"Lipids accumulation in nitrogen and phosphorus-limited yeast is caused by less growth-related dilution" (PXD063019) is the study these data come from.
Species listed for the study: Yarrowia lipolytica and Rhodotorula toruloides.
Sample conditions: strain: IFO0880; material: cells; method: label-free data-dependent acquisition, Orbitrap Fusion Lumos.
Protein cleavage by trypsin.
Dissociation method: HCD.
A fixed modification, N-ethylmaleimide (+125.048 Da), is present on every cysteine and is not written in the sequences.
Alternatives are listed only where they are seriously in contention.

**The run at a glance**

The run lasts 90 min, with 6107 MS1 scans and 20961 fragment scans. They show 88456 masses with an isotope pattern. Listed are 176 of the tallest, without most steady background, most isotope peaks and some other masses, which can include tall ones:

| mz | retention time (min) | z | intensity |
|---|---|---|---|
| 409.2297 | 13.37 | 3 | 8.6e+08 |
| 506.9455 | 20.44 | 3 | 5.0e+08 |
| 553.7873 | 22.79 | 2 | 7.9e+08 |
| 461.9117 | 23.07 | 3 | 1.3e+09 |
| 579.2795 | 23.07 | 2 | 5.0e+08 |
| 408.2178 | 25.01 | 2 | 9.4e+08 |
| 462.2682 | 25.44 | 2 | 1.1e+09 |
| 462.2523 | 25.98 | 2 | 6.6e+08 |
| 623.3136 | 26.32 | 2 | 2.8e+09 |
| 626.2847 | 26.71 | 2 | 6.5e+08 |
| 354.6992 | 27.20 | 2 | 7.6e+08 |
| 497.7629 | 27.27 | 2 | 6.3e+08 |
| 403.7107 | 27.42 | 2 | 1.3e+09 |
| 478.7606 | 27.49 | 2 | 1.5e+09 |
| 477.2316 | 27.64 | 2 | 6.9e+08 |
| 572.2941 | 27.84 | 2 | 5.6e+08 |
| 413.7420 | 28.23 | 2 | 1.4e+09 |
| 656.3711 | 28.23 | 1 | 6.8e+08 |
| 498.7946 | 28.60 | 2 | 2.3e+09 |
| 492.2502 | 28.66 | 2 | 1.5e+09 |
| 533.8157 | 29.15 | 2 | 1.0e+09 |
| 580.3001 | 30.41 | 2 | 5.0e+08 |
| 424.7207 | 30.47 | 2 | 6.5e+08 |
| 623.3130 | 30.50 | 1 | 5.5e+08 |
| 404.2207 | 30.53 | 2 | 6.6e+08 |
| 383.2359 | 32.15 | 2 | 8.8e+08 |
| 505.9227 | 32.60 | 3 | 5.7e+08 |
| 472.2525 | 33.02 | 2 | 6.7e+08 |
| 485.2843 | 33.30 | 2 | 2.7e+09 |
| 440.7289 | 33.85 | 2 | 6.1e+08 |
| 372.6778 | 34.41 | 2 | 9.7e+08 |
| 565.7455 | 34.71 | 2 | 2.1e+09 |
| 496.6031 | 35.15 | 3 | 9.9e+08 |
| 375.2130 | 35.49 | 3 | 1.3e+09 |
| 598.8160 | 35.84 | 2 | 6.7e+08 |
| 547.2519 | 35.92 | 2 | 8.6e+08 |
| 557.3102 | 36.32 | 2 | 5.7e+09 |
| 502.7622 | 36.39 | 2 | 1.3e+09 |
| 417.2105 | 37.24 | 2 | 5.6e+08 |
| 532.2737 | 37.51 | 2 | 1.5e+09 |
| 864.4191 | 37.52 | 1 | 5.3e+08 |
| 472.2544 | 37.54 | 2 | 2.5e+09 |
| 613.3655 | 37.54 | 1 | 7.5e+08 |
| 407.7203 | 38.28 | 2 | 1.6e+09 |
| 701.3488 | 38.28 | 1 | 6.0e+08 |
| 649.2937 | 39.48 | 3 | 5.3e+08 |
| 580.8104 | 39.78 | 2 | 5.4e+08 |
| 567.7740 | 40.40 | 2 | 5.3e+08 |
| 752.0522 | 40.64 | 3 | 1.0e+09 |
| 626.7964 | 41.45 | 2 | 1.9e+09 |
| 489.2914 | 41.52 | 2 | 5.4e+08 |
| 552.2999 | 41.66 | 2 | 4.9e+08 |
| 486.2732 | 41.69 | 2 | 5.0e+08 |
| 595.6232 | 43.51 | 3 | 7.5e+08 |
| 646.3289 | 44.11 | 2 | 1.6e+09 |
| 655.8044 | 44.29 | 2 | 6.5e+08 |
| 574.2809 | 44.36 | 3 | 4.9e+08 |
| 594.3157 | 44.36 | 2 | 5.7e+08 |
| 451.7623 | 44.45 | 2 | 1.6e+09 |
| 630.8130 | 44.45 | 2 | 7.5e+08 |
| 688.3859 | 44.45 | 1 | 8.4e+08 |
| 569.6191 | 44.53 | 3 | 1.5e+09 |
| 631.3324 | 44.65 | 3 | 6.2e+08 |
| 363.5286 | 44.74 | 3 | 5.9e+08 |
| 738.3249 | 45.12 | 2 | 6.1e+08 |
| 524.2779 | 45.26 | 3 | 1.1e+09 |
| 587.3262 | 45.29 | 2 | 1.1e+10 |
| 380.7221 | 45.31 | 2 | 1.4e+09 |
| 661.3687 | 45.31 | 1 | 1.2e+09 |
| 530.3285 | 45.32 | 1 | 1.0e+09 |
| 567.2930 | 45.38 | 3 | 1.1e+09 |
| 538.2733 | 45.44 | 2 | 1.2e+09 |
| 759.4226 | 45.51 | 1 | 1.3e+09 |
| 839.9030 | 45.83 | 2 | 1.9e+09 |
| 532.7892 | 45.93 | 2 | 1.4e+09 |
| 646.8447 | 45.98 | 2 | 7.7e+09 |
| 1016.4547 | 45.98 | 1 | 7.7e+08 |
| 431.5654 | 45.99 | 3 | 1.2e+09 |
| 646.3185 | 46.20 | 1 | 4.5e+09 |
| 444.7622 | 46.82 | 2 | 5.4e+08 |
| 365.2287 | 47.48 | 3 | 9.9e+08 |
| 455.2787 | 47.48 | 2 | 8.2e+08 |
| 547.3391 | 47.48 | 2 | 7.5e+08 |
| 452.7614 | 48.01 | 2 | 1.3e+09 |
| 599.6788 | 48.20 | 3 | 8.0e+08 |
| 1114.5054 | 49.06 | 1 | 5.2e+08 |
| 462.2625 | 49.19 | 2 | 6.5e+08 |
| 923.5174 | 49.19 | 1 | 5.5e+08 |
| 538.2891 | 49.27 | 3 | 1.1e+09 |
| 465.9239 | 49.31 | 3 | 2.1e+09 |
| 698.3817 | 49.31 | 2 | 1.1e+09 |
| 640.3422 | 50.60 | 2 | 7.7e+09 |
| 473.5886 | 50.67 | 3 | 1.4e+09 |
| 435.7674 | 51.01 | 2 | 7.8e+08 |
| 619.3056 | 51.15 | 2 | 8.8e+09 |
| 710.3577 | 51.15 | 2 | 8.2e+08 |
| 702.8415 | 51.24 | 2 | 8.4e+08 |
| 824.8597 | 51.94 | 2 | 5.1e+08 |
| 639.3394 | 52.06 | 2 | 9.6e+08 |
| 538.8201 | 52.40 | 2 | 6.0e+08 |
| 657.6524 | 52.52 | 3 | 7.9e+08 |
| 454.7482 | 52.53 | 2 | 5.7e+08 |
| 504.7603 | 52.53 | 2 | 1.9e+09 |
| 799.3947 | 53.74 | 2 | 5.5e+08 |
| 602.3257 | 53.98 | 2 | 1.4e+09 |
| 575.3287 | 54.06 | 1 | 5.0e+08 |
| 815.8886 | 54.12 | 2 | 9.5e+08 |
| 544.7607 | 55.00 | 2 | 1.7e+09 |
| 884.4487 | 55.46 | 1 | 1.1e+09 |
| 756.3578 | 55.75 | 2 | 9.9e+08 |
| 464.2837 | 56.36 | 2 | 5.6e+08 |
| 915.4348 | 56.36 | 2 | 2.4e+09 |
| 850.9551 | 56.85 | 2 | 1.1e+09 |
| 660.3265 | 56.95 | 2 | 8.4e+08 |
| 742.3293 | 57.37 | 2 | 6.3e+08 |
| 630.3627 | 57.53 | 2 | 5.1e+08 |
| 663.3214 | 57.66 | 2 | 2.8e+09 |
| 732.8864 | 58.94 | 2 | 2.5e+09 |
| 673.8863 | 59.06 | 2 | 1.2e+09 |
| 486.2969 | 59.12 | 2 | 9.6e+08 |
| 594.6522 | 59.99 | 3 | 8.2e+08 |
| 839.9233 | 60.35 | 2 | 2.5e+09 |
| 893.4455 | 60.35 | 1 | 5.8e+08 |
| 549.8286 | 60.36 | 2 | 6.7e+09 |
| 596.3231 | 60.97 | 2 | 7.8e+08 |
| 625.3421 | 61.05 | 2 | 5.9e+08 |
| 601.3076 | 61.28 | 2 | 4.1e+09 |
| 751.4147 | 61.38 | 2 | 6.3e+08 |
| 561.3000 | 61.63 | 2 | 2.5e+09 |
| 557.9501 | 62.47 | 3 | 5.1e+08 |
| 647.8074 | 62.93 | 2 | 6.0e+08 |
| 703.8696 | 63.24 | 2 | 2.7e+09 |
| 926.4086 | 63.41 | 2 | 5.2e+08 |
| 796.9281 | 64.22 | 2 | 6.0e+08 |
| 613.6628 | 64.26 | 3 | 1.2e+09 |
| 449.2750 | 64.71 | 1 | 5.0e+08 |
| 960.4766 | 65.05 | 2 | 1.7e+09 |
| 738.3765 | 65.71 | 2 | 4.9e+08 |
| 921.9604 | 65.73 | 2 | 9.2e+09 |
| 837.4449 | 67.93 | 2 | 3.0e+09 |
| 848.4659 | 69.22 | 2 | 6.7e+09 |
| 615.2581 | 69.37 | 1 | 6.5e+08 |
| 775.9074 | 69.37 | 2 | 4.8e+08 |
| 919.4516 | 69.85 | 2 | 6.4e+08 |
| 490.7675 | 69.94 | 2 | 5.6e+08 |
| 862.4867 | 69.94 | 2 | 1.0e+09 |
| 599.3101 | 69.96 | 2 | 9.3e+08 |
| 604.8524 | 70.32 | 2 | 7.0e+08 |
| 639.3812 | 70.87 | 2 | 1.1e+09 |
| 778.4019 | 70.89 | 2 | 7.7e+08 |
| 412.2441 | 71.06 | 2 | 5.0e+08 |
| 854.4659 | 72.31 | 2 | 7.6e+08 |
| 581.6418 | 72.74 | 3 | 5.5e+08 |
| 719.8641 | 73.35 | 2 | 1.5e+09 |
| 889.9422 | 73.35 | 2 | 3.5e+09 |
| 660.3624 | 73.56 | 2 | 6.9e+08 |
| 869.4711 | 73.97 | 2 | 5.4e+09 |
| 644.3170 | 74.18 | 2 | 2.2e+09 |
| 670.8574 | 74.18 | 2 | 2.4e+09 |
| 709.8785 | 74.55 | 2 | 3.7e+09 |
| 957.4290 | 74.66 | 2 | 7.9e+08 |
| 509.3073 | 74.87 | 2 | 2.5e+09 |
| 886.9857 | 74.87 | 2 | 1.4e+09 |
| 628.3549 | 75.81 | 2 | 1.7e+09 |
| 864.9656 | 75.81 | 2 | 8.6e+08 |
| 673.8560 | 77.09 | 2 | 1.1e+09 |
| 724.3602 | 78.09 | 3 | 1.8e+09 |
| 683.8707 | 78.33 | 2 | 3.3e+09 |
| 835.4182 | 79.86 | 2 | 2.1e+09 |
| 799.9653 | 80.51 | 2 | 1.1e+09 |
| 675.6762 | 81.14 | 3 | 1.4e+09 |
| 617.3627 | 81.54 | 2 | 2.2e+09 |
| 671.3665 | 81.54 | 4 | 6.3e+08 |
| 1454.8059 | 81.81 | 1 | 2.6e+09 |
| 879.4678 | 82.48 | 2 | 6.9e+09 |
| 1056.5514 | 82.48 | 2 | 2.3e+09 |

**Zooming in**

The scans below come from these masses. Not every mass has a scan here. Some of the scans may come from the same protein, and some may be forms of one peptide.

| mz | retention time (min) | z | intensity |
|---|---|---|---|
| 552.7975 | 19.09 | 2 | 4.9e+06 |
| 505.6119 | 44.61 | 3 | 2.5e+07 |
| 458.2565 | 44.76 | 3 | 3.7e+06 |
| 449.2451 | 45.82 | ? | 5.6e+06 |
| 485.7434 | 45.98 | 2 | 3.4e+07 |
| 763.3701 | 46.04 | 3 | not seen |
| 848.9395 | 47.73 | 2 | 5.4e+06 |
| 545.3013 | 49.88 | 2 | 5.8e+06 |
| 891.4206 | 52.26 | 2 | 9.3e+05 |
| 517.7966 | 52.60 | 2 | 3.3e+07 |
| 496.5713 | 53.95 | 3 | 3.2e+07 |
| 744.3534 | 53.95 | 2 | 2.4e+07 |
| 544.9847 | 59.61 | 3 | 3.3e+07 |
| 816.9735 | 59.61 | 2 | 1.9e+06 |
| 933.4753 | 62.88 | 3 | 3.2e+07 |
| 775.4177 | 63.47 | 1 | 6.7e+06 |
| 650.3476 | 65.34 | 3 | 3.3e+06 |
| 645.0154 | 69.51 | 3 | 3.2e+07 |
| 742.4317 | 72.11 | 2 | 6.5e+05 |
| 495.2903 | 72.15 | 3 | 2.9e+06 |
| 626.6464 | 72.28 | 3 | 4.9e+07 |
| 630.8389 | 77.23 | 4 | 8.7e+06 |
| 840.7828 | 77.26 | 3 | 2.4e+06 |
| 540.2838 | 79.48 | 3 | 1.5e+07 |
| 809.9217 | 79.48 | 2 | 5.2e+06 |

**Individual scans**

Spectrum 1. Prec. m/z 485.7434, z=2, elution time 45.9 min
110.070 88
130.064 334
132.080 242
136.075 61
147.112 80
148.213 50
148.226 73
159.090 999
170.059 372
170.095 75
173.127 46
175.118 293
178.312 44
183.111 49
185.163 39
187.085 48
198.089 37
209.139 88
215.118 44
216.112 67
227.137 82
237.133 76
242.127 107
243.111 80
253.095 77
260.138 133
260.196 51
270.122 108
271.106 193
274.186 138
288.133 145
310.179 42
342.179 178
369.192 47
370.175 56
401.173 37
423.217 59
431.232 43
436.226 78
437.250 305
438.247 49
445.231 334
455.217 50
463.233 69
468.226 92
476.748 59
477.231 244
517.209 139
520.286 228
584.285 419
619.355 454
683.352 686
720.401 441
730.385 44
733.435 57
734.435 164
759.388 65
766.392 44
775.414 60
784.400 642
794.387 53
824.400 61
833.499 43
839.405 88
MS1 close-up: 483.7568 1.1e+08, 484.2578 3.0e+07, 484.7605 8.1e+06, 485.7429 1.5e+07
Leading candidate: WTVM[Oxidation]YVR
Certainty: 99%
Close rivals: n/a
Explained peaks: 175.12 -> y1, 274.19 -> y2, 437.25 -> y3, 584.29 -> y4, 683.35 -> y5, 342.18 -> y5^2+, 784.40 -> y6, 288.13 -> b2, 520.29 -> y4-64, 619.36 -> y5-64, 310.18 -> y5-64^2+, 720.40 -> y6-64, 766.39 -> y6-18, 270.12 -> b2-18, 369.19 -> b3-18, 260.14 -> a2, 477.23 -> precursor-17^2+, 136.08 -> immonium Y, 159.09 -> immonium W

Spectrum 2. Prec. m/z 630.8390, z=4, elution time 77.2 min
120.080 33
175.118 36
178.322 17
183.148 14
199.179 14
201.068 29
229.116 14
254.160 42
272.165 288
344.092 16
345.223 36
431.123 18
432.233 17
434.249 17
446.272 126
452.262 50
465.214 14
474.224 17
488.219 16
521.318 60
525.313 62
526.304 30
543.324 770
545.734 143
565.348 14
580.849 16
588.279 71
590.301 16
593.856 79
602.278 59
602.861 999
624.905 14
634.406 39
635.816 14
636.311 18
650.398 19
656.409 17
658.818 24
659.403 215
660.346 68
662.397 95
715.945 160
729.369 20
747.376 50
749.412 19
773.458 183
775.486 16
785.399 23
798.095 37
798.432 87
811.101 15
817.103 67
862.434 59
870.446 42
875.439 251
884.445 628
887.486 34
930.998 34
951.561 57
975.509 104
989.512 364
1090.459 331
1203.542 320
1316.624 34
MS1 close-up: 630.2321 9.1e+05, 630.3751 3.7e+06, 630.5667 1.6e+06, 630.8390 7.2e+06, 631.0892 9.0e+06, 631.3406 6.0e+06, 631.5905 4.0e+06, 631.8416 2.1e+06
Leading candidate: AGFRVESCDLIPRPTPLPTGLR
Certainty: 99%
Close rivals: n/a
Explained peaks: 175.12 -> y1, 345.22 -> y3, 446.27 -> y4, 543.32 -> y5, 272.17 -> y5^2+, 656.41 -> y6, 951.56 -> y9, 602.86 -> y11^2+, 659.40 -> y12^2+, 715.95 -> y13^2+, 773.46 -> y14^2+, 887.49 -> y15^2+, 931.00 -> y16^2+, 798.10 -> y20^3+, 817.10 -> y21^3+, 432.23 -> b4, 660.35 -> b6, 747.38 -> b7, 488.22 -> b8^2+, 1090.46 -> b9, 545.73 -> b9^2+, 1203.54 -> b10, 602.28 -> b10^2+, 1316.62 -> b11, 658.82 -> b11^2+, 785.40 -> b13^2+, 884.45 -> b15^2+, 989.51 -> b17^2+, 525.31 -> y5-18, 593.86 -> y11-18^2+, 650.40 -> y12-18^2+, 729.37 -> b7-18, 875.44 -> b15-18^2+, 229.12 -> int(VE), 254.16 -> int(PR), 344.09 -> int(CD), 431.12 -> int(SCD), 452.26 -> int(PRPT), 662.40 -> int(PRPTPL), 120.08 -> immonium F, 798.43 -> y20^3+ isotope

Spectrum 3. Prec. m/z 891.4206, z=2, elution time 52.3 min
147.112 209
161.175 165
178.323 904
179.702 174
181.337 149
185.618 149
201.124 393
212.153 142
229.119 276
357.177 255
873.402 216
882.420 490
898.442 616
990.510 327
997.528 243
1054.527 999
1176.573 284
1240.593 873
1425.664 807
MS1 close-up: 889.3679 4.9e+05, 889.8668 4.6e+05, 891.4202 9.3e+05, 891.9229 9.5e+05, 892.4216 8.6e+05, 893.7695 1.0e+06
Leading candidate: DLQGQGEGVM[Oxidation]DYNLVK
Certainty: 90%
Close rivals: n/a
Explained peaks: 147.11 -> y1, 898.44 -> y7, 1054.53 -> y9, 1240.59 -> y11, 1425.66 -> y13, 229.12 -> b2, 357.18 -> b3, 201.12 -> a2, 882.42 -> precursor-18^2+

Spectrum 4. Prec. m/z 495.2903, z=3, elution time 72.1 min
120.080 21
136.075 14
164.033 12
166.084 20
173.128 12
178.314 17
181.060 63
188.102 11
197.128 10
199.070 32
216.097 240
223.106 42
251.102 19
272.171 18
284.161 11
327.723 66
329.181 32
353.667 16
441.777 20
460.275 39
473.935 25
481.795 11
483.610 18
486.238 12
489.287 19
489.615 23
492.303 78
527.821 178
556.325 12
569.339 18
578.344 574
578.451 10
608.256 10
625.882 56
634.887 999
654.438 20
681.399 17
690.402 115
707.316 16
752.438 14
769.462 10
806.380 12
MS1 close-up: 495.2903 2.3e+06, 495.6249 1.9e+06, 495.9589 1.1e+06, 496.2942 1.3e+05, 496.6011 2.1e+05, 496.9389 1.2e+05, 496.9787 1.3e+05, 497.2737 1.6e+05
Leading candidate: SQLTATLDLLRPR
Certainty: 99%
Close rivals: n/a
Explained peaks: 272.17 -> y2, 654.44 -> y5, 327.72 -> y5^2+, 769.46 -> y6, 441.78 -> y7^2+, 492.30 -> y8^2+, 527.82 -> y9^2+, 578.34 -> y10^2+, 634.89 -> y11^2+, 216.10 -> b2, 329.18 -> b3, 752.44 -> y6-17, 569.34 -> y10-18^2+, 625.88 -> y11-18^2+, 690.40 -> y12-17^2+, 199.07 -> b2-17, 188.10 -> a2, 489.29 -> precursor-18^3+, 489.62 -> precursor-17^3+

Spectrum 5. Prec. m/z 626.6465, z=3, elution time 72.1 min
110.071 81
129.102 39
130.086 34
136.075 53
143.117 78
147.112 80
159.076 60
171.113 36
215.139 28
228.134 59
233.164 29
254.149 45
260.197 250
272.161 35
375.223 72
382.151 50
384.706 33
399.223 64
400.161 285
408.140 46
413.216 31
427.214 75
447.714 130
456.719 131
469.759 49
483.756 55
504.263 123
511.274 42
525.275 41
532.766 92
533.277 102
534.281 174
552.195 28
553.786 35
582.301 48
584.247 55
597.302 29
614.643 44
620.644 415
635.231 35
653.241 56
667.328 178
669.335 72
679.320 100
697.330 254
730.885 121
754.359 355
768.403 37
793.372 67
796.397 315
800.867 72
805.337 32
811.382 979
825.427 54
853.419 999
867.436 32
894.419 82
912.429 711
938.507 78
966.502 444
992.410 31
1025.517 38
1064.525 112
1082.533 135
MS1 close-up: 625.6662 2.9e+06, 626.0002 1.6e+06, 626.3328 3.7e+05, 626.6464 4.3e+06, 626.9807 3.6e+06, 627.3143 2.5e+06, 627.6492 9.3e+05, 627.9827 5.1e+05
Leading candidate: DFHPSLVGLTGSYEDIK
Certainty: 99%
Close rivals: n/a
Explained peaks: 147.11 -> y1, 260.20 -> y2, 375.22 -> y3, 504.26 -> y4, 667.33 -> y5, 754.36 -> y6, 811.38 -> y7, 912.43 -> y8, 456.72 -> y8^2+, 1025.52 -> y9, 1082.53 -> y10, 400.16 -> b3, 584.25 -> b5, 697.33 -> b6, 796.40 -> b7, 853.42 -> b8, 427.21 -> b8^2+, 966.50 -> b9, 483.76 -> b9^2+, 534.28 -> b10^2+, 129.10 -> y1-18, 130.09 -> y1-17, 793.37 -> y7-18, 894.42 -> y8-18, 447.71 -> y8-18^2+, 1064.53 -> y10-18, 532.77 -> y10-18^2+, 582.30 -> y11-18^2+, 730.89 -> y14-18^2+, 382.15 -> b3-18, 679.32 -> b6-18, 525.28 -> b10-18^2+, 553.79 -> b11-18^2+, 597.30 -> b12-18^2+, 800.87 -> b15-18^2+, 669.34 -> a6, 768.40 -> a7, 825.43 -> a8, 938.51 -> a9, 620.64 -> precursor-18^3+, 143.12 -> int(GL-28), 159.08 -> int(TG), 171.11 -> int(GL), 215.14 -> int(LT), 254.15 -> int(GLT-18), 272.16 -> int(GLT), 408.14 -> int(YED), 110.07 -> immonium H, 136.08 -> immonium Y

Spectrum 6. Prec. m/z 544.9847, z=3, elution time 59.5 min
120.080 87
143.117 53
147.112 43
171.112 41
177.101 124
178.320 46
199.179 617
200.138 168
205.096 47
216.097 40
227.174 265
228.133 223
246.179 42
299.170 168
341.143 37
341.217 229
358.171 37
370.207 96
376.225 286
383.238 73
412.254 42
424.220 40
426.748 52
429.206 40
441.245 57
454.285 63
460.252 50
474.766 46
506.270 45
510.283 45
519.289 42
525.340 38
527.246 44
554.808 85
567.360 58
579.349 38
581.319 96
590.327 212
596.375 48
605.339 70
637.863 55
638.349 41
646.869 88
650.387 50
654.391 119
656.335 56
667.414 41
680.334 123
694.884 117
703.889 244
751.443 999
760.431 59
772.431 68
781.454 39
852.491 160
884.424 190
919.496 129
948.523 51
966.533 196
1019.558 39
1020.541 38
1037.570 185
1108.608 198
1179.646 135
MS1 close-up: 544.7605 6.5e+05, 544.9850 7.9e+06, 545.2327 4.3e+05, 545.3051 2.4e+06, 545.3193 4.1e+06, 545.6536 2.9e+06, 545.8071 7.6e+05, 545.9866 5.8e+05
Leading candidate: LLNLAAANTPSLAHVK
Certainty: 99%
Close rivals: n/a
Explained peaks: 147.11 -> y1, 246.18 -> y2, 383.24 -> y3, 567.36 -> y5, 654.39 -> y6, 751.44 -> y7, 376.23 -> y7^2+, 852.49 -> y8, 426.75 -> y8^2+, 966.53 -> y9, 1037.57 -> y10, 519.29 -> y10^2+, 1108.61 -> y11, 554.81 -> y11^2+, 1179.65 -> y12, 590.33 -> y12^2+, 646.87 -> y13^2+, 703.89 -> y14^2+, 760.43 -> y15^2+, 227.17 -> b2, 341.22 -> b3, 525.34 -> b5, 596.38 -> b6, 667.41 -> b7, 781.45 -> b8, 948.52 -> y9-18, 474.77 -> y9-18^2+, 1019.56 -> y10-18, 1020.54 -> y10-17, 510.28 -> y10-18^2+, 581.32 -> y12-18^2+, 637.86 -> y13-18^2+, 638.35 -> y13-17^2+, 694.88 -> y14-18^2+, 579.35 -> b6-17, 650.39 -> b7-17, 199.18 -> a2, 200.14 -> int(LN-28), 216.10 -> int(NT), 228.13 -> int(LN), 299.17 -> int(NLA), 358.17 -> int(AANT), 370.21 -> int(NLAA), 412.25 -> int(LNLA), 506.27 -> int(PSLAH), 605.34 -> int(PSLAHV)

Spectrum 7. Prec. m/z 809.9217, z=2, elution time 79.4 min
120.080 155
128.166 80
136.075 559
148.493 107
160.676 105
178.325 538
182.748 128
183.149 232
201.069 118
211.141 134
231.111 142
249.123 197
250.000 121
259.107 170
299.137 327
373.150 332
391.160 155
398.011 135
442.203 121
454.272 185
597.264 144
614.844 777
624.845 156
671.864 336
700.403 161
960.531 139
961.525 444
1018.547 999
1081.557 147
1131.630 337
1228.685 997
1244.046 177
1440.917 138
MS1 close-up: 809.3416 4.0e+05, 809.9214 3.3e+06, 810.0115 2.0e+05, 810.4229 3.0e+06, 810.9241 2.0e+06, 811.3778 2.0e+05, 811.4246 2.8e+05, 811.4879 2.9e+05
Leading candidate: EFNPLGGGFFVGHLK
Certainty: 99%
Close rivals: n/a
Explained peaks: 454.27 -> y4, 700.40 -> y6, 961.53 -> y9, 1018.55 -> y10, 1131.63 -> y11, 1228.69 -> y12, 614.84 -> y12^2+, 671.86 -> y13^2+, 391.16 -> b3, 259.11 -> b2-18, 373.15 -> b3-18, 249.12 -> a2, 183.15 -> int(PL-28), 211.14 -> int(PL), 120.08 -> immonium F

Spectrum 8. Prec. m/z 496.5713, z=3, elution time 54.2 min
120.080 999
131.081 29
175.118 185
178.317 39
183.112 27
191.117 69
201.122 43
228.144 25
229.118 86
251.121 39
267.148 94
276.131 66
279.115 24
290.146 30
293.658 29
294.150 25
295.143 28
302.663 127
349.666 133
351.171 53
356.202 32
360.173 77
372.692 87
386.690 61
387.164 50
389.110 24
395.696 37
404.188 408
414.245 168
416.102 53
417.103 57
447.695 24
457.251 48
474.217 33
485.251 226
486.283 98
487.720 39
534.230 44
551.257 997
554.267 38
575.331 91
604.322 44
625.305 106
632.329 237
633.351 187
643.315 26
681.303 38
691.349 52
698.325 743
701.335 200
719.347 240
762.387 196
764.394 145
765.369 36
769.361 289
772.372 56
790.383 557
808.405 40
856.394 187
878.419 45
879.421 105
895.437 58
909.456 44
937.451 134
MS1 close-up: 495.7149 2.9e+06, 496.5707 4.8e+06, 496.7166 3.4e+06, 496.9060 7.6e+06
Leading candidate: ARQEFSAFFNDR
Certainty: 99%
Close rivals: n/a
Explained peaks: 175.12 -> y1, 290.15 -> y2, 404.19 -> y3, 551.26 -> y4, 276.13 -> y4^2+, 698.33 -> y5, 349.67 -> y5^2+, 769.36 -> y6, 856.39 -> y7, 228.14 -> b2, 356.20 -> b3, 485.25 -> b4, 719.35 -> b6, 360.17 -> b6^2+, 790.38 -> b7, 395.70 -> b7^2+, 937.45 -> b8, 387.16 -> y3-17, 534.23 -> y4-17, 681.30 -> y5-17, 701.34 -> b6-18, 351.17 -> b6-18^2+, 772.37 -> b7-18, 386.69 -> b7-18^2+, 457.25 -> a4, 691.35 -> a6, 762.39 -> a7, 909.46 -> a8, 267.15 -> int(FF-28), 295.14 -> int(FF), 120.08 -> immonium F

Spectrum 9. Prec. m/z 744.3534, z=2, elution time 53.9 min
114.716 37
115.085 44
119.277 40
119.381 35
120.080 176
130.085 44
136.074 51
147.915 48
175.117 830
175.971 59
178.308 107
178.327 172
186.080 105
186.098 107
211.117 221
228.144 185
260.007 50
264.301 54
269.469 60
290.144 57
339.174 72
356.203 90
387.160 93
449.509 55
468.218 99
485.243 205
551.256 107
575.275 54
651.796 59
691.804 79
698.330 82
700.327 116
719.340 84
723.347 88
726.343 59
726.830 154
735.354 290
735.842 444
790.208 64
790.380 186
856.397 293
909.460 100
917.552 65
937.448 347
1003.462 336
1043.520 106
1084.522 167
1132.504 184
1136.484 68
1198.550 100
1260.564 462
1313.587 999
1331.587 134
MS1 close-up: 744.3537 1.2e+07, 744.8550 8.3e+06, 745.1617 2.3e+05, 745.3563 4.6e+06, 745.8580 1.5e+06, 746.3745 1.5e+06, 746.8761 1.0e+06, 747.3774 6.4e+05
The same neutral mass as scan 8, at another charge and at about the same time. Recurring here: scan 8's b6, b7, b8, y1, y2, y4, y5 and y7.
Leading candidate: ARQEFSAFFNDR
Certainty: 99%
Close rivals: n/a
Explained peaks: 175.12 -> y1, 290.14 -> y2, 551.26 -> y4, 698.33 -> y5, 856.40 -> y7, 1003.46 -> y8, 1132.50 -> y9, 1260.56 -> y10, 228.14 -> b2, 356.20 -> b3, 485.24 -> b4, 719.34 -> b6, 790.38 -> b7, 937.45 -> b8, 1084.52 -> b9, 1198.55 -> b10, 1313.59 -> b11, 387.16 -> y3-17, 700.33 -> y11-17^2+, 211.12 -> b2-17, 339.17 -> b3-17, 468.22 -> b4-17, 909.46 -> a8, 735.35 -> precursor-18^2+, 735.84 -> precursor-17^2+, 120.08 -> immonium F

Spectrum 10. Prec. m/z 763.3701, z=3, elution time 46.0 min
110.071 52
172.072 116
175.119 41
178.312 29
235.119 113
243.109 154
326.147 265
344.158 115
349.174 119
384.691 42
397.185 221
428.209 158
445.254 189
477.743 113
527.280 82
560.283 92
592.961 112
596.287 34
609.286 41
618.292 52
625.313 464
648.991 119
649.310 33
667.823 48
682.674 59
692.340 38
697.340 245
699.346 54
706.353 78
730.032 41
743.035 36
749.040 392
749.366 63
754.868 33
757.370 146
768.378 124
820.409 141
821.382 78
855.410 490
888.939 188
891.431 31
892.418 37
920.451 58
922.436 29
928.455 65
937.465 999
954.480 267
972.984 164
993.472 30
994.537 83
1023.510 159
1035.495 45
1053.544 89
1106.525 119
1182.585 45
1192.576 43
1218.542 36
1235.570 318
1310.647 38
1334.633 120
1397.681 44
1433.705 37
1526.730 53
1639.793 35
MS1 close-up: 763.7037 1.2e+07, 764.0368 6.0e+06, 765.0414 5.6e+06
Leading candidate: no confident match

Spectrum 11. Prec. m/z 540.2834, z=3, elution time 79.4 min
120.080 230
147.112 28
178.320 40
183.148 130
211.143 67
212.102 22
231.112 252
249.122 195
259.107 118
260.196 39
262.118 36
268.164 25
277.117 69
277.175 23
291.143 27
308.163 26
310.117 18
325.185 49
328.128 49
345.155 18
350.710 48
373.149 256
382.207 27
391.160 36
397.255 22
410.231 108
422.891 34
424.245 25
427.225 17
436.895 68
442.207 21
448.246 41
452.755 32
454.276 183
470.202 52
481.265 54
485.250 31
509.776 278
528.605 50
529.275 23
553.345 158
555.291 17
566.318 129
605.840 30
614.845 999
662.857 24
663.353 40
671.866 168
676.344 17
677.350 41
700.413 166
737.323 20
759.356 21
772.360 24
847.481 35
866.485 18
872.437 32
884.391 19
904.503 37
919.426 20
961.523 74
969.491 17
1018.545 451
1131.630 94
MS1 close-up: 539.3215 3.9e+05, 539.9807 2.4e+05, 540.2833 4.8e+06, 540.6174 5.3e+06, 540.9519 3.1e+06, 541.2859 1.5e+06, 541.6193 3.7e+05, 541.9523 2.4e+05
Same neutral mass as scan 7, at another charge and at about the same time. Shared peaks include that scan's b3, y4, y6, y9, y10, y11, y12^2+ and y13^2+.
Leading candidate: EFNPLGGGFFVGHLK
Certainty: 99%
Close rivals: n/a
Explained peaks: 147.11 -> y1, 260.20 -> y2, 397.26 -> y3, 454.28 -> y4, 553.35 -> y5, 277.18 -> y5^2+, 700.41 -> y6, 350.71 -> y6^2+, 847.48 -> y7, 424.25 -> y7^2+, 904.50 -> y8, 452.76 -> y8^2+, 961.52 -> y9, 481.27 -> y9^2+, 1018.55 -> y10, 509.78 -> y10^2+, 1131.63 -> y11, 566.32 -> y11^2+, 614.85 -> y12^2+, 410.23 -> y12^3+, 671.87 -> y13^2+, 448.25 -> y13^3+, 277.12 -> b2, 391.16 -> b3, 772.36 -> b8, 919.43 -> b9, 663.35 -> y13-17^2+, 259.11 -> b2-18, 373.15 -> b3-18, 470.20 -> b4-18, 249.12 -> a2, 183.15 -> int(PL-28), 211.14 -> int(PL), 212.10 -> int(NP), 262.12 -> int(FN), 268.16 -> int(PLG), 325.19 -> int(NPL), 382.21 -> int(NPLG), 529.28 -> int(PLGGGF), 120.08 -> immonium F

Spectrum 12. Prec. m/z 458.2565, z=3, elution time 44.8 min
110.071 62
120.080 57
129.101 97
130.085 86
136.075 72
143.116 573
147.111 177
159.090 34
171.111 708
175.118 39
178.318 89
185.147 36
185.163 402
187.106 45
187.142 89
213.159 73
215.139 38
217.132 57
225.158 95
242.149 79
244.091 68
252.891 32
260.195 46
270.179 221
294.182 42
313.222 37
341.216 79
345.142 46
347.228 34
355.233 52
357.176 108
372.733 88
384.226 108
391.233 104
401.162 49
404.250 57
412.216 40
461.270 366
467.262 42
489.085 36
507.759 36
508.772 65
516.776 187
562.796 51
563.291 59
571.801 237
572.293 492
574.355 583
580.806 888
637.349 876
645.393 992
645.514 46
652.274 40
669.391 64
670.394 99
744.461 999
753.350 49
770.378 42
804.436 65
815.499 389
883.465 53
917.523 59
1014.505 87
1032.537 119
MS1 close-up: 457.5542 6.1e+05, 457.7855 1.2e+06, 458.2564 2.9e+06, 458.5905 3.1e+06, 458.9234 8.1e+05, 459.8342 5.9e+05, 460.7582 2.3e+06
Leading candidate: VLQDLQREPFK
Certainty: 99%
Close rivals: n/a
Explained peaks: 147.11 -> y1, 294.18 -> y2, 391.23 -> y3, 804.44 -> y6, 917.52 -> y7, 1032.54 -> y8, 516.78 -> y8^2+, 580.81 -> y9^2+, 637.35 -> y10^2+, 213.16 -> b2, 341.22 -> b3, 129.10 -> y1-18, 130.09 -> y1-17, 571.80 -> y9-18^2+, 572.29 -> y9-17^2+, 185.16 -> a2, 313.22 -> a3, 357.18 -> int(LQD), 120.08 -> immonium F

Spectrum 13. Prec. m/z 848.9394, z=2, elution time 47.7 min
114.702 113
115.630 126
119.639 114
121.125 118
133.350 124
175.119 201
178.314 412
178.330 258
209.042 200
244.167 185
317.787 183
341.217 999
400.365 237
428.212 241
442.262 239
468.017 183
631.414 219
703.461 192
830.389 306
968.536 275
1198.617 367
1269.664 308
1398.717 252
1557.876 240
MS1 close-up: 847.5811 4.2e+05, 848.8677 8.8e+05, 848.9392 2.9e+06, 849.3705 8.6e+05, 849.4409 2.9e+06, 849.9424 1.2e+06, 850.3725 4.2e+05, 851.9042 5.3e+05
Leading candidate: AVQEATEGVEQLTPPK
Certainty: 90%
Close rivals: n/a
Explained peaks: 244.17 -> y2, 341.22 -> y3, 442.26 -> y4, 968.54 -> y9, 1198.62 -> y11, 1269.66 -> y12, 1398.72 -> y13, 428.21 -> b4

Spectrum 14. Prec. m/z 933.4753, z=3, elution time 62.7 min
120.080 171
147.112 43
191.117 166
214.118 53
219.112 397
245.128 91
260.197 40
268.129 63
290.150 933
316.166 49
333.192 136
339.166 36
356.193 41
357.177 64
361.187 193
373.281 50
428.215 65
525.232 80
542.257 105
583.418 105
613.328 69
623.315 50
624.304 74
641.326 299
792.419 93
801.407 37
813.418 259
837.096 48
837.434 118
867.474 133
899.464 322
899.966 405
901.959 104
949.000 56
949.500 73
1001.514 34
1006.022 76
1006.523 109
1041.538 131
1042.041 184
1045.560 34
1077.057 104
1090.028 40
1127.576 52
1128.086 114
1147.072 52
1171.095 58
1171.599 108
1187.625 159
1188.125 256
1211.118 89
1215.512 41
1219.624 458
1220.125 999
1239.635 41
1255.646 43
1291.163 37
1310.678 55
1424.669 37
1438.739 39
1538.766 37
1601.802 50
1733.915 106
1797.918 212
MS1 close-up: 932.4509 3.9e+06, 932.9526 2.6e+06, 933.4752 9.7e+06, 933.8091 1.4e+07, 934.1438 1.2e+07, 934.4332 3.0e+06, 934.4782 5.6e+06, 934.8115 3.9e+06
Leading candidate: FAAAPSTAANVPVYQANEEHM[Oxidation]PILIK
Certainty: 99%
Close rivals: n/a
Explained peaks: 147.11 -> y1, 260.20 -> y2, 373.28 -> y3, 583.42 -> y5, 1239.64 -> y10, 1310.68 -> y11, 1438.74 -> y12, 1601.80 -> y13, 801.41 -> y13^2+, 1797.92 -> y15, 899.46 -> y15^2+, 949.00 -> y16^2+, 1006.02 -> y17^2+, 1041.54 -> y18^2+, 1077.06 -> y19^2+, 1127.58 -> y20^2+, 1171.10 -> y21^2+, 1219.62 -> y22^2+, 837.10 -> y23^3+, 219.11 -> b2, 290.15 -> b3, 361.19 -> b4, 1001.51 -> b11, 1733.92 -> y15-64, 1187.63 -> y22-64^2+, 1211.12 -> y22-17^2+, 191.12 -> a2, 333.19 -> a4, 214.12 -> int(NV), 356.19 -> int(AANV), 357.18 -> int(APST), 428.22 -> int(PSTAA), 542.26 -> int(PSTAAN), 120.08 -> immonium F, 837.43 -> y23^3+ isotope, 899.97 -> y15^2+ isotope, 949.50 -> y16^2+ isotope, 1006.52 -> y17^2+ isotope, 1042.04 -> y18^2+ isotope, 1128.09 -> y20^2+ isotope, 1171.60 -> y21^2+ isotope, 1188.13 -> y22-64^2+ isotope, 1220.13 -> y22^2+ isotope

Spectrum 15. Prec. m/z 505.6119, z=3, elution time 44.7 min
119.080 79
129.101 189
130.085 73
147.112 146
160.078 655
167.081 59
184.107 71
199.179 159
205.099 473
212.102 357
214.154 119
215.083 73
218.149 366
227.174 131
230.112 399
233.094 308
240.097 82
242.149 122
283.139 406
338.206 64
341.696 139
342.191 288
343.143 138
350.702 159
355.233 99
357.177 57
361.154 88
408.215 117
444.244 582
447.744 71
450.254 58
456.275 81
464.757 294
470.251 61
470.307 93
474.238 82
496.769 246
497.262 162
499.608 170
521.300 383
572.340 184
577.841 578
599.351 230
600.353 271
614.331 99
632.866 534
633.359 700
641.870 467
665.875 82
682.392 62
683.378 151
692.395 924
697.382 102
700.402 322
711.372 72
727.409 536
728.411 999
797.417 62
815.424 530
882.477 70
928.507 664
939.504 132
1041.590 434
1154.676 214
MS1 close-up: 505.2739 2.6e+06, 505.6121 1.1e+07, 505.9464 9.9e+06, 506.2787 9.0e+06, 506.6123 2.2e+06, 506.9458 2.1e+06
Leading candidate: MTQLLLDQKPEAK
Certainty: 99%
Close rivals: n/a
Explained peaks: 147.11 -> y1, 218.15 -> y2, 444.24 -> y4, 572.34 -> y5, 350.70 -> y6^2+, 408.22 -> y7^2+, 928.51 -> y8, 464.76 -> y8^2+, 1041.59 -> y9, 521.30 -> y9^2+, 1154.68 -> y10, 577.84 -> y10^2+, 641.87 -> y11^2+, 692.40 -> y12^2+, 233.09 -> b2, 361.15 -> b3, 474.24 -> b4, 700.40 -> b6, 815.42 -> b7, 129.10 -> y1-18, 130.09 -> y1-17, 341.70 -> y6-18^2+, 342.19 -> y6-17^2+, 632.87 -> y11-18^2+, 633.36 -> y11-17^2+, 215.08 -> b2-18, 343.14 -> b3-18, 682.39 -> b6-18, 683.38 -> b6-17, 797.42 -> b7-18, 205.10 -> a2, 499.61 -> precursor-18^3+, 199.18 -> int(LL-28), 212.10 -> int(TQ-18), 214.15 -> int(QL-28), 227.17 -> int(LL), 230.11 -> int(TQ), 242.15 -> int(QL), 355.23 -> int(QLL), 357.18 -> int(LDQ)

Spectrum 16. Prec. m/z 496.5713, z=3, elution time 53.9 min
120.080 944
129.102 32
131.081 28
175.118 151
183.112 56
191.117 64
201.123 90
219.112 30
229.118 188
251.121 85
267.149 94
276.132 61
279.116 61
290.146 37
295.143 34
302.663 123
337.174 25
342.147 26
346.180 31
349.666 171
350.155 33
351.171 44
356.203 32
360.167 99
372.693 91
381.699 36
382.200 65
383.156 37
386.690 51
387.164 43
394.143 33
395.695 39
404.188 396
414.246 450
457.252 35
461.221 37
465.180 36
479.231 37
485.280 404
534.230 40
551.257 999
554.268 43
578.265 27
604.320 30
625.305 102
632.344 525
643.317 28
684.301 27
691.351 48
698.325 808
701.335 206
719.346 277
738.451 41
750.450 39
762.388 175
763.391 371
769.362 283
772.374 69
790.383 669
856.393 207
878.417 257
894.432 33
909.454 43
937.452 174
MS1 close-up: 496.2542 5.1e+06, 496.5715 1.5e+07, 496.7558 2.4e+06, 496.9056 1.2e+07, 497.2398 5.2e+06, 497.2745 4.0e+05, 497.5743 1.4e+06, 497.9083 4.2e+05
Same precursor as scan 8 and at about the same time. Shared peaks include that scan's y2, y3, y4, y4^2+, y5, y5^2+, y6 and y7.
Leading candidate: ARQEFSAFFNDR
Certainty: 99%
Close rivals: n/a
Explained peaks: 175.12 -> y1, 290.15 -> y2, 404.19 -> y3, 551.26 -> y4, 276.13 -> y4^2+, 698.33 -> y5, 349.67 -> y5^2+, 769.36 -> y6, 856.39 -> y7, 356.20 -> b3, 719.35 -> b6, 790.38 -> b7, 395.70 -> b7^2+, 937.45 -> b8, 387.16 -> y3-17, 534.23 -> y4-17, 701.34 -> b6-18, 351.17 -> b6-18^2+, 772.37 -> b7-18, 386.69 -> b7-18^2+, 691.35 -> a6, 762.39 -> a7, 909.45 -> a8, 191.12 -> int(AF-28), 219.11 -> int(AF), 267.15 -> int(FF-28), 295.14 -> int(FF), 120.08 -> immonium F
Probably co-isolated: LDMFAPAAR [z=2] - 229.12 -> b2, 414.25 -> y4, 485.28 -> y5, 578.27 -> b5, 763.39 -> y7, 878.42 -> y8

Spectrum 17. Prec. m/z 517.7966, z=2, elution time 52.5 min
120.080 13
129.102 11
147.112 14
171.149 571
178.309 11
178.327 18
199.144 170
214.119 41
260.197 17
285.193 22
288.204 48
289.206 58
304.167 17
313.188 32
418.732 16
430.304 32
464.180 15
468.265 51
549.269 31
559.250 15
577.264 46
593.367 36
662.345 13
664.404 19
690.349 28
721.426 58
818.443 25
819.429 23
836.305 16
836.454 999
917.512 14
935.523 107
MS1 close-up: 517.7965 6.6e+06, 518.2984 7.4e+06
Leading candidate: VVDGAYGLLK
Certainty: 99%
Close rivals: n/a
Explained peaks: 147.11 -> y1, 260.20 -> y2, 430.30 -> y4, 593.37 -> y5, 664.40 -> y6, 721.43 -> y7, 836.45 -> y8, 418.73 -> y8^2+, 935.52 -> y9, 468.27 -> y9^2+, 199.14 -> b2, 129.10 -> y1-18, 818.44 -> y8-18, 819.43 -> y8-17, 917.51 -> y9-18, 171.15 -> a2

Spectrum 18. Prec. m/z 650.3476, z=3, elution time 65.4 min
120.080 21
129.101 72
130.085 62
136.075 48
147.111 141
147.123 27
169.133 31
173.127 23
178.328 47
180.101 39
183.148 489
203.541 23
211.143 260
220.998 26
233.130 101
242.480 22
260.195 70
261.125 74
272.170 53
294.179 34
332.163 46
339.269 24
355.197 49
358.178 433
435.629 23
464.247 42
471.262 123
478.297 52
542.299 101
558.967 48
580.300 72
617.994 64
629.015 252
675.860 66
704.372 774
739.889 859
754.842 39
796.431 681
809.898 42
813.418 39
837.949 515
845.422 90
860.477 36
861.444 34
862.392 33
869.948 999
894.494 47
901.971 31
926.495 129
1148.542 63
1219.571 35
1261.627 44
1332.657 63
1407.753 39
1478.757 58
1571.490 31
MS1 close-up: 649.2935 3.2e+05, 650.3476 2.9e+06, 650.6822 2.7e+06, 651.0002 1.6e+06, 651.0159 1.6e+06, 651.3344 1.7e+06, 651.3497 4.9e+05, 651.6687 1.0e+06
Leading candidate: PIM[Oxidation]IAGGYGNVRPEFALK
Certainty: 99%
Close rivals: n/a
Explained peaks: 147.11 -> y1, 260.20 -> y2, 478.30 -> y4, 675.86 -> y12^2+, 1407.75 -> y13, 704.37 -> y13^2+, 1478.76 -> y14, 739.89 -> y14^2+, 796.43 -> y15^2+, 869.95 -> y16^2+, 580.30 -> y16^3+, 926.50 -> y17^2+, 617.99 -> y17^3+, 211.14 -> b2, 358.18 -> b3, 471.26 -> b4, 542.30 -> b5, 809.90 -> b15^2+, 845.42 -> b16^2+, 901.97 -> b17^2+, 129.10 -> y1-18, 130.09 -> y1-17, 837.95 -> y16-64^2+, 861.44 -> y16-17^2+, 894.49 -> y17-64^2+, 294.18 -> b3-64, 183.15 -> a2, 629.02 -> precursor-64^3+, 233.13 -> int(IM[Oxidation]-28), 261.13 -> int(IM[Oxidation]), 332.16 -> int(M[Oxidation]IA), 120.08 -> immonium F, 136.08 -> immonium Y

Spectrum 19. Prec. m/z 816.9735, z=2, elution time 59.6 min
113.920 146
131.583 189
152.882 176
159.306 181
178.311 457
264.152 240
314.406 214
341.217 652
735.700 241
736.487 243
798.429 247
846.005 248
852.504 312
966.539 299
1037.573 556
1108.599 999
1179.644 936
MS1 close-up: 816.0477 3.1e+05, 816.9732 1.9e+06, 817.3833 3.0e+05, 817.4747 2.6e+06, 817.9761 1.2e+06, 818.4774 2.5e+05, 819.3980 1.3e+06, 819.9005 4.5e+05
The same neutral mass as scan 6, at another charge and at about the same time. The peaks in common include that scan's b3, y8, y9, y10, y11 and y12.
Leading candidate: LLNLAAANTPSLAHVK
Certainty: 90%
Close rivals: n/a
Explained peaks: 852.50 -> y8, 966.54 -> y9, 1037.57 -> y10, 1108.60 -> y11, 1179.64 -> y12, 341.22 -> b3

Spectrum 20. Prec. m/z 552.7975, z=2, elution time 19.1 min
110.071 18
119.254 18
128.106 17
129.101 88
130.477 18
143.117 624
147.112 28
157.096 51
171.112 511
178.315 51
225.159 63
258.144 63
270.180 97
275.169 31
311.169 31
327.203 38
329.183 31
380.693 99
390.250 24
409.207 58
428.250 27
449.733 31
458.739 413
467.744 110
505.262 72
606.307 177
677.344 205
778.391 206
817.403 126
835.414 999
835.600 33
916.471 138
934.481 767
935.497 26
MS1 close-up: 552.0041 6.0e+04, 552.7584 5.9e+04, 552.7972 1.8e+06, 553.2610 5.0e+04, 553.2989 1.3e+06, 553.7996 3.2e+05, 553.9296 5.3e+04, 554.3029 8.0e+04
Leading candidate: AVVGTATTEQK
Certainty: 99%
Close rivals: n/a
Explained peaks: 147.11 -> y1, 275.17 -> y2, 505.26 -> y4, 606.31 -> y5, 677.34 -> y6, 778.39 -> y7, 835.41 -> y8, 934.48 -> y9, 467.74 -> y9^2+, 171.11 -> b2, 270.18 -> b3, 327.20 -> b4, 428.25 -> b5, 129.10 -> y1-18, 258.14 -> y2-17, 380.69 -> y7-18^2+, 817.40 -> y8-18, 409.21 -> y8-18^2+, 916.47 -> y9-18, 458.74 -> y9-18^2+, 143.12 -> a2, 157.10 -> int(VG), 329.18 -> int(VGTA)

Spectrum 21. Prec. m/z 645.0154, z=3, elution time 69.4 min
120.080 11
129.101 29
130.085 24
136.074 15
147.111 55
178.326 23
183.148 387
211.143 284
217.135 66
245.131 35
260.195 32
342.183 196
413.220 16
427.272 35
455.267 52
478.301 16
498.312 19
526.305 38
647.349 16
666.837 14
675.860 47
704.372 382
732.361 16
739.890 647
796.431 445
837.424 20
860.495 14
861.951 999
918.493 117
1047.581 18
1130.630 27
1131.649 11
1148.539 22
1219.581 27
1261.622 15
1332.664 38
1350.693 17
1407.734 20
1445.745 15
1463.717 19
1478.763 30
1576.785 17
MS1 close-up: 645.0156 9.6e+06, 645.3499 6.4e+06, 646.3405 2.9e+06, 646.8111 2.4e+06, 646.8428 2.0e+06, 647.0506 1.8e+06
Compared with scan 18, this peptide measures about 16.00 Da lighter. Recurring here: scan 18's y2, y4, y12^2+, y13, y13^2+, y14, y14^2+ and y15^2+. Moved by the same mass, divided by the ion's charge: scan 18's b3 to 342.18, b4 to 455.27, b5 to 526.31, b16^2+ to 837.42, y16^2+ to 861.95.
Leading candidate: PIMIAGGYGNVRPEFALK
Certainty: 99%
Close rivals: n/a
Explained peaks: 147.11 -> y1, 260.20 -> y2, 478.30 -> y4, 860.50 -> y7, 1130.63 -> y10, 647.35 -> y11^2+, 675.86 -> y12^2+, 1407.73 -> y13, 704.37 -> y13^2+, 1478.76 -> y14, 739.89 -> y14^2+, 796.43 -> y15^2+, 861.95 -> y16^2+, 918.49 -> y17^2+, 211.14 -> b2, 342.18 -> b3, 455.27 -> b4, 526.31 -> b5, 837.42 -> b16^2+, 129.10 -> y1-18, 130.09 -> y1-17, 183.15 -> a2, 427.27 -> a4, 498.31 -> a5, 217.14 -> int(IM-28), 245.13 -> int(IM), 120.08 -> immonium F, 136.07 -> immonium Y

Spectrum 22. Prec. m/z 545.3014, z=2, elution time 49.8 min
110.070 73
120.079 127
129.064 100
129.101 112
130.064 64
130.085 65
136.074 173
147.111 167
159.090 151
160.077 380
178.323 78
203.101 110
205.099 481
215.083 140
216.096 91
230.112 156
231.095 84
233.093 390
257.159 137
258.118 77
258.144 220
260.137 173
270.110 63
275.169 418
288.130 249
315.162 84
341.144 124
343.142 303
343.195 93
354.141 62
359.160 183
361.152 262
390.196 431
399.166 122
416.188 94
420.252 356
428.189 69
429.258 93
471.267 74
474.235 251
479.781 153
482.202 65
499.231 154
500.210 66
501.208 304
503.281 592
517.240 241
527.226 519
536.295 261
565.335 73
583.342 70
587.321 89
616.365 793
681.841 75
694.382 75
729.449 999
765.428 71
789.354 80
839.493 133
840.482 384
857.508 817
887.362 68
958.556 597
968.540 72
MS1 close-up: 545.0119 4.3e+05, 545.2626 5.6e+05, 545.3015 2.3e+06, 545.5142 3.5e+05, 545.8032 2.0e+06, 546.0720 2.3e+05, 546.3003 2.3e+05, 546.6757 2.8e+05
Relative to scan 15, this peptide measures about 425.23 Da lighter. Recurring here: scan 15's b2, b3, b4 and y1. Shifted by that mass, divided by the ion's charge: scan 15's y8 to 503.28 (y4 here), y9 to 616.37 (y5 here), y10 to 729.45 (y6 here), y11^2+ to 429.26 (y7^2+ here), y12^2+ to 479.78 (y8^2+ here).
Leading candidate: MTQLLLDQK
Certainty: 99%
Close rivals: n/a
Explained peaks: 147.11 -> y1, 275.17 -> y2, 390.20 -> y3, 503.28 -> y4, 616.37 -> y5, 729.45 -> y6, 857.51 -> y7, 429.26 -> y7^2+, 958.56 -> y8, 479.78 -> y8^2+, 233.09 -> b2, 361.15 -> b3, 474.24 -> b4, 587.32 -> b5, 129.10 -> y1-18, 130.09 -> y1-17, 257.16 -> y2-18, 258.14 -> y2-17, 839.49 -> y7-18, 840.48 -> y7-17, 420.25 -> y7-18^2+, 471.27 -> y8-17^2+, 215.08 -> b2-18, 343.14 -> b3-18, 205.10 -> a2, 536.30 -> precursor-18^2+, 230.11 -> int(TQ), 343.20 -> int(TQL)

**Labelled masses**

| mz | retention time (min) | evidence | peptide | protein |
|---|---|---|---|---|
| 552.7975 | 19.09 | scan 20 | AVVGTATTEQK | Phosphoribosylformylglycinamidine synthase (A0A0K3CGM3) |
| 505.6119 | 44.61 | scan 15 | MTQLLLDQKPEAK | Phosphoribosylformylglycinamidine synthase (A0A0K3CGM3) |
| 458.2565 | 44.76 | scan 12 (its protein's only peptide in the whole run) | VLQDLQREPFK | Oxidation resistance protein 1 (A0A0K3CJU7) (rests on one peptide) |
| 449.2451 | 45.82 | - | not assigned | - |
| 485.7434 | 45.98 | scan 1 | WTVM[Oxidation]YVR | Cyclopropane-fatty-acyl-phospholipid synthase (A0A0K3CDA0) |
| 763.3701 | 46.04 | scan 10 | not assigned | - |
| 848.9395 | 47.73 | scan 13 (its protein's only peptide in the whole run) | AVQEATEGVEQLTPPK | RHTO0S07e07250g1_1 (A0A061AZJ0) (rests on one peptide) |
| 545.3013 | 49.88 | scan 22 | MTQLLLDQK | Phosphoribosylformylglycinamidine synthase (A0A0K3CGM3) |
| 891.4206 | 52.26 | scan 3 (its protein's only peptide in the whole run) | DLQGQGEGVM[Oxidation]DYNLVK | SGT1 protein-domain containing protein (A0A0K3CDW5) (rests on one peptide) |
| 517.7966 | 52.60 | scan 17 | VVDGAYGLLK | Cyclopropane-fatty-acyl-phospholipid synthase (A0A0K3CDA0) |
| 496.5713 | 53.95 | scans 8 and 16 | ARQEFSAFFNDR | Phosphoribosylformylglycinamidine synthase (A0A0K3CGM3) |
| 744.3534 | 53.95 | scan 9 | ARQEFSAFFNDR | Phosphoribosylformylglycinamidine synthase (A0A0K3CGM3) |
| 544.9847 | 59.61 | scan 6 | LLNLAAANTPSLAHVK | Phosphoribosylformylglycinamidine synthase (A0A0K3CGM3) |
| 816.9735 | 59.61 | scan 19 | LLNLAAANTPSLAHVK | Phosphoribosylformylglycinamidine synthase (A0A0K3CGM3) |
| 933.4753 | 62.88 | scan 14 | FAAAPSTAANVPVYQANEEHM[Oxidation]PILIK | Phosphoribosylformylglycinamidine synthase (A0A0K3CGM3) |
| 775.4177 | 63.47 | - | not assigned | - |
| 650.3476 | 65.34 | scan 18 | PIM[Oxidation]IAGGYGNVRPEFALK | Phosphoribosylformylglycinamidine synthase (A0A0K3CGM3) |
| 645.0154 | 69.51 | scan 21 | PIMIAGGYGNVRPEFALK | Phosphoribosylformylglycinamidine synthase (A0A0K3CGM3) |
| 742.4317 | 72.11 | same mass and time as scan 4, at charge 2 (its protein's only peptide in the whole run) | SQLTATLDLLRPR | Uncharacterized protein (A0A0K3CNS3) (rests on one peptide) |
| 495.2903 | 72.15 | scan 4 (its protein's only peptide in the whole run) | SQLTATLDLLRPR | Uncharacterized protein (A0A0K3CNS3) (rests on one peptide) |
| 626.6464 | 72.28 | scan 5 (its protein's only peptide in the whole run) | DFHPSLVGLTGSYEDIK | Mitochondrial metallochaperone Sco1 (A0A511KDK9) (rests on one peptide) |
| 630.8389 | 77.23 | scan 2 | AGFRVESCDLIPRPTPLPTGLR | Cyclopropane-fatty-acyl-phospholipid synthase (A0A0K3CDA0) |
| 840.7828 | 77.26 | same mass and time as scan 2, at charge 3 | AGFRVESCDLIPRPTPLPTGLR | Cyclopropane-fatty-acyl-phospholipid synthase (A0A0K3CDA0) |
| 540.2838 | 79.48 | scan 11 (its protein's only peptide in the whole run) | EFNPLGGGFFVGHLK | Aldo-keto reductase (A0A511K8L2) (rests on one peptide) |
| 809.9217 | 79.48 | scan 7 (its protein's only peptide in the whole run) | EFNPLGGGFFVGHLK | Aldo-keto reductase (A0A511K8L2) (rests on one peptide) |

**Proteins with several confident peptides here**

- Scans 1, 2 and 17: 3 peptides of Cyclopropane-fatty-acyl-phospholipid synthase (FGENESH: predicted gene_4.199, A0A0K3CDA0). These scans cover residues 138-147, 201-222 and 269-275 of its 283 residues.
- Scans 6, 8, 9, 14, 15, 16, 18, 19, 20, 21 and 22: 7 peptides of Phosphoribosylformylglycinamidine synthase (FGENESH: predicted gene_6.483, A0A0K3CGM3). These scans cover residues 157-169, 300-325, 448-465, 613-623, 771-786 and 1184-1195 of its 1370 residues.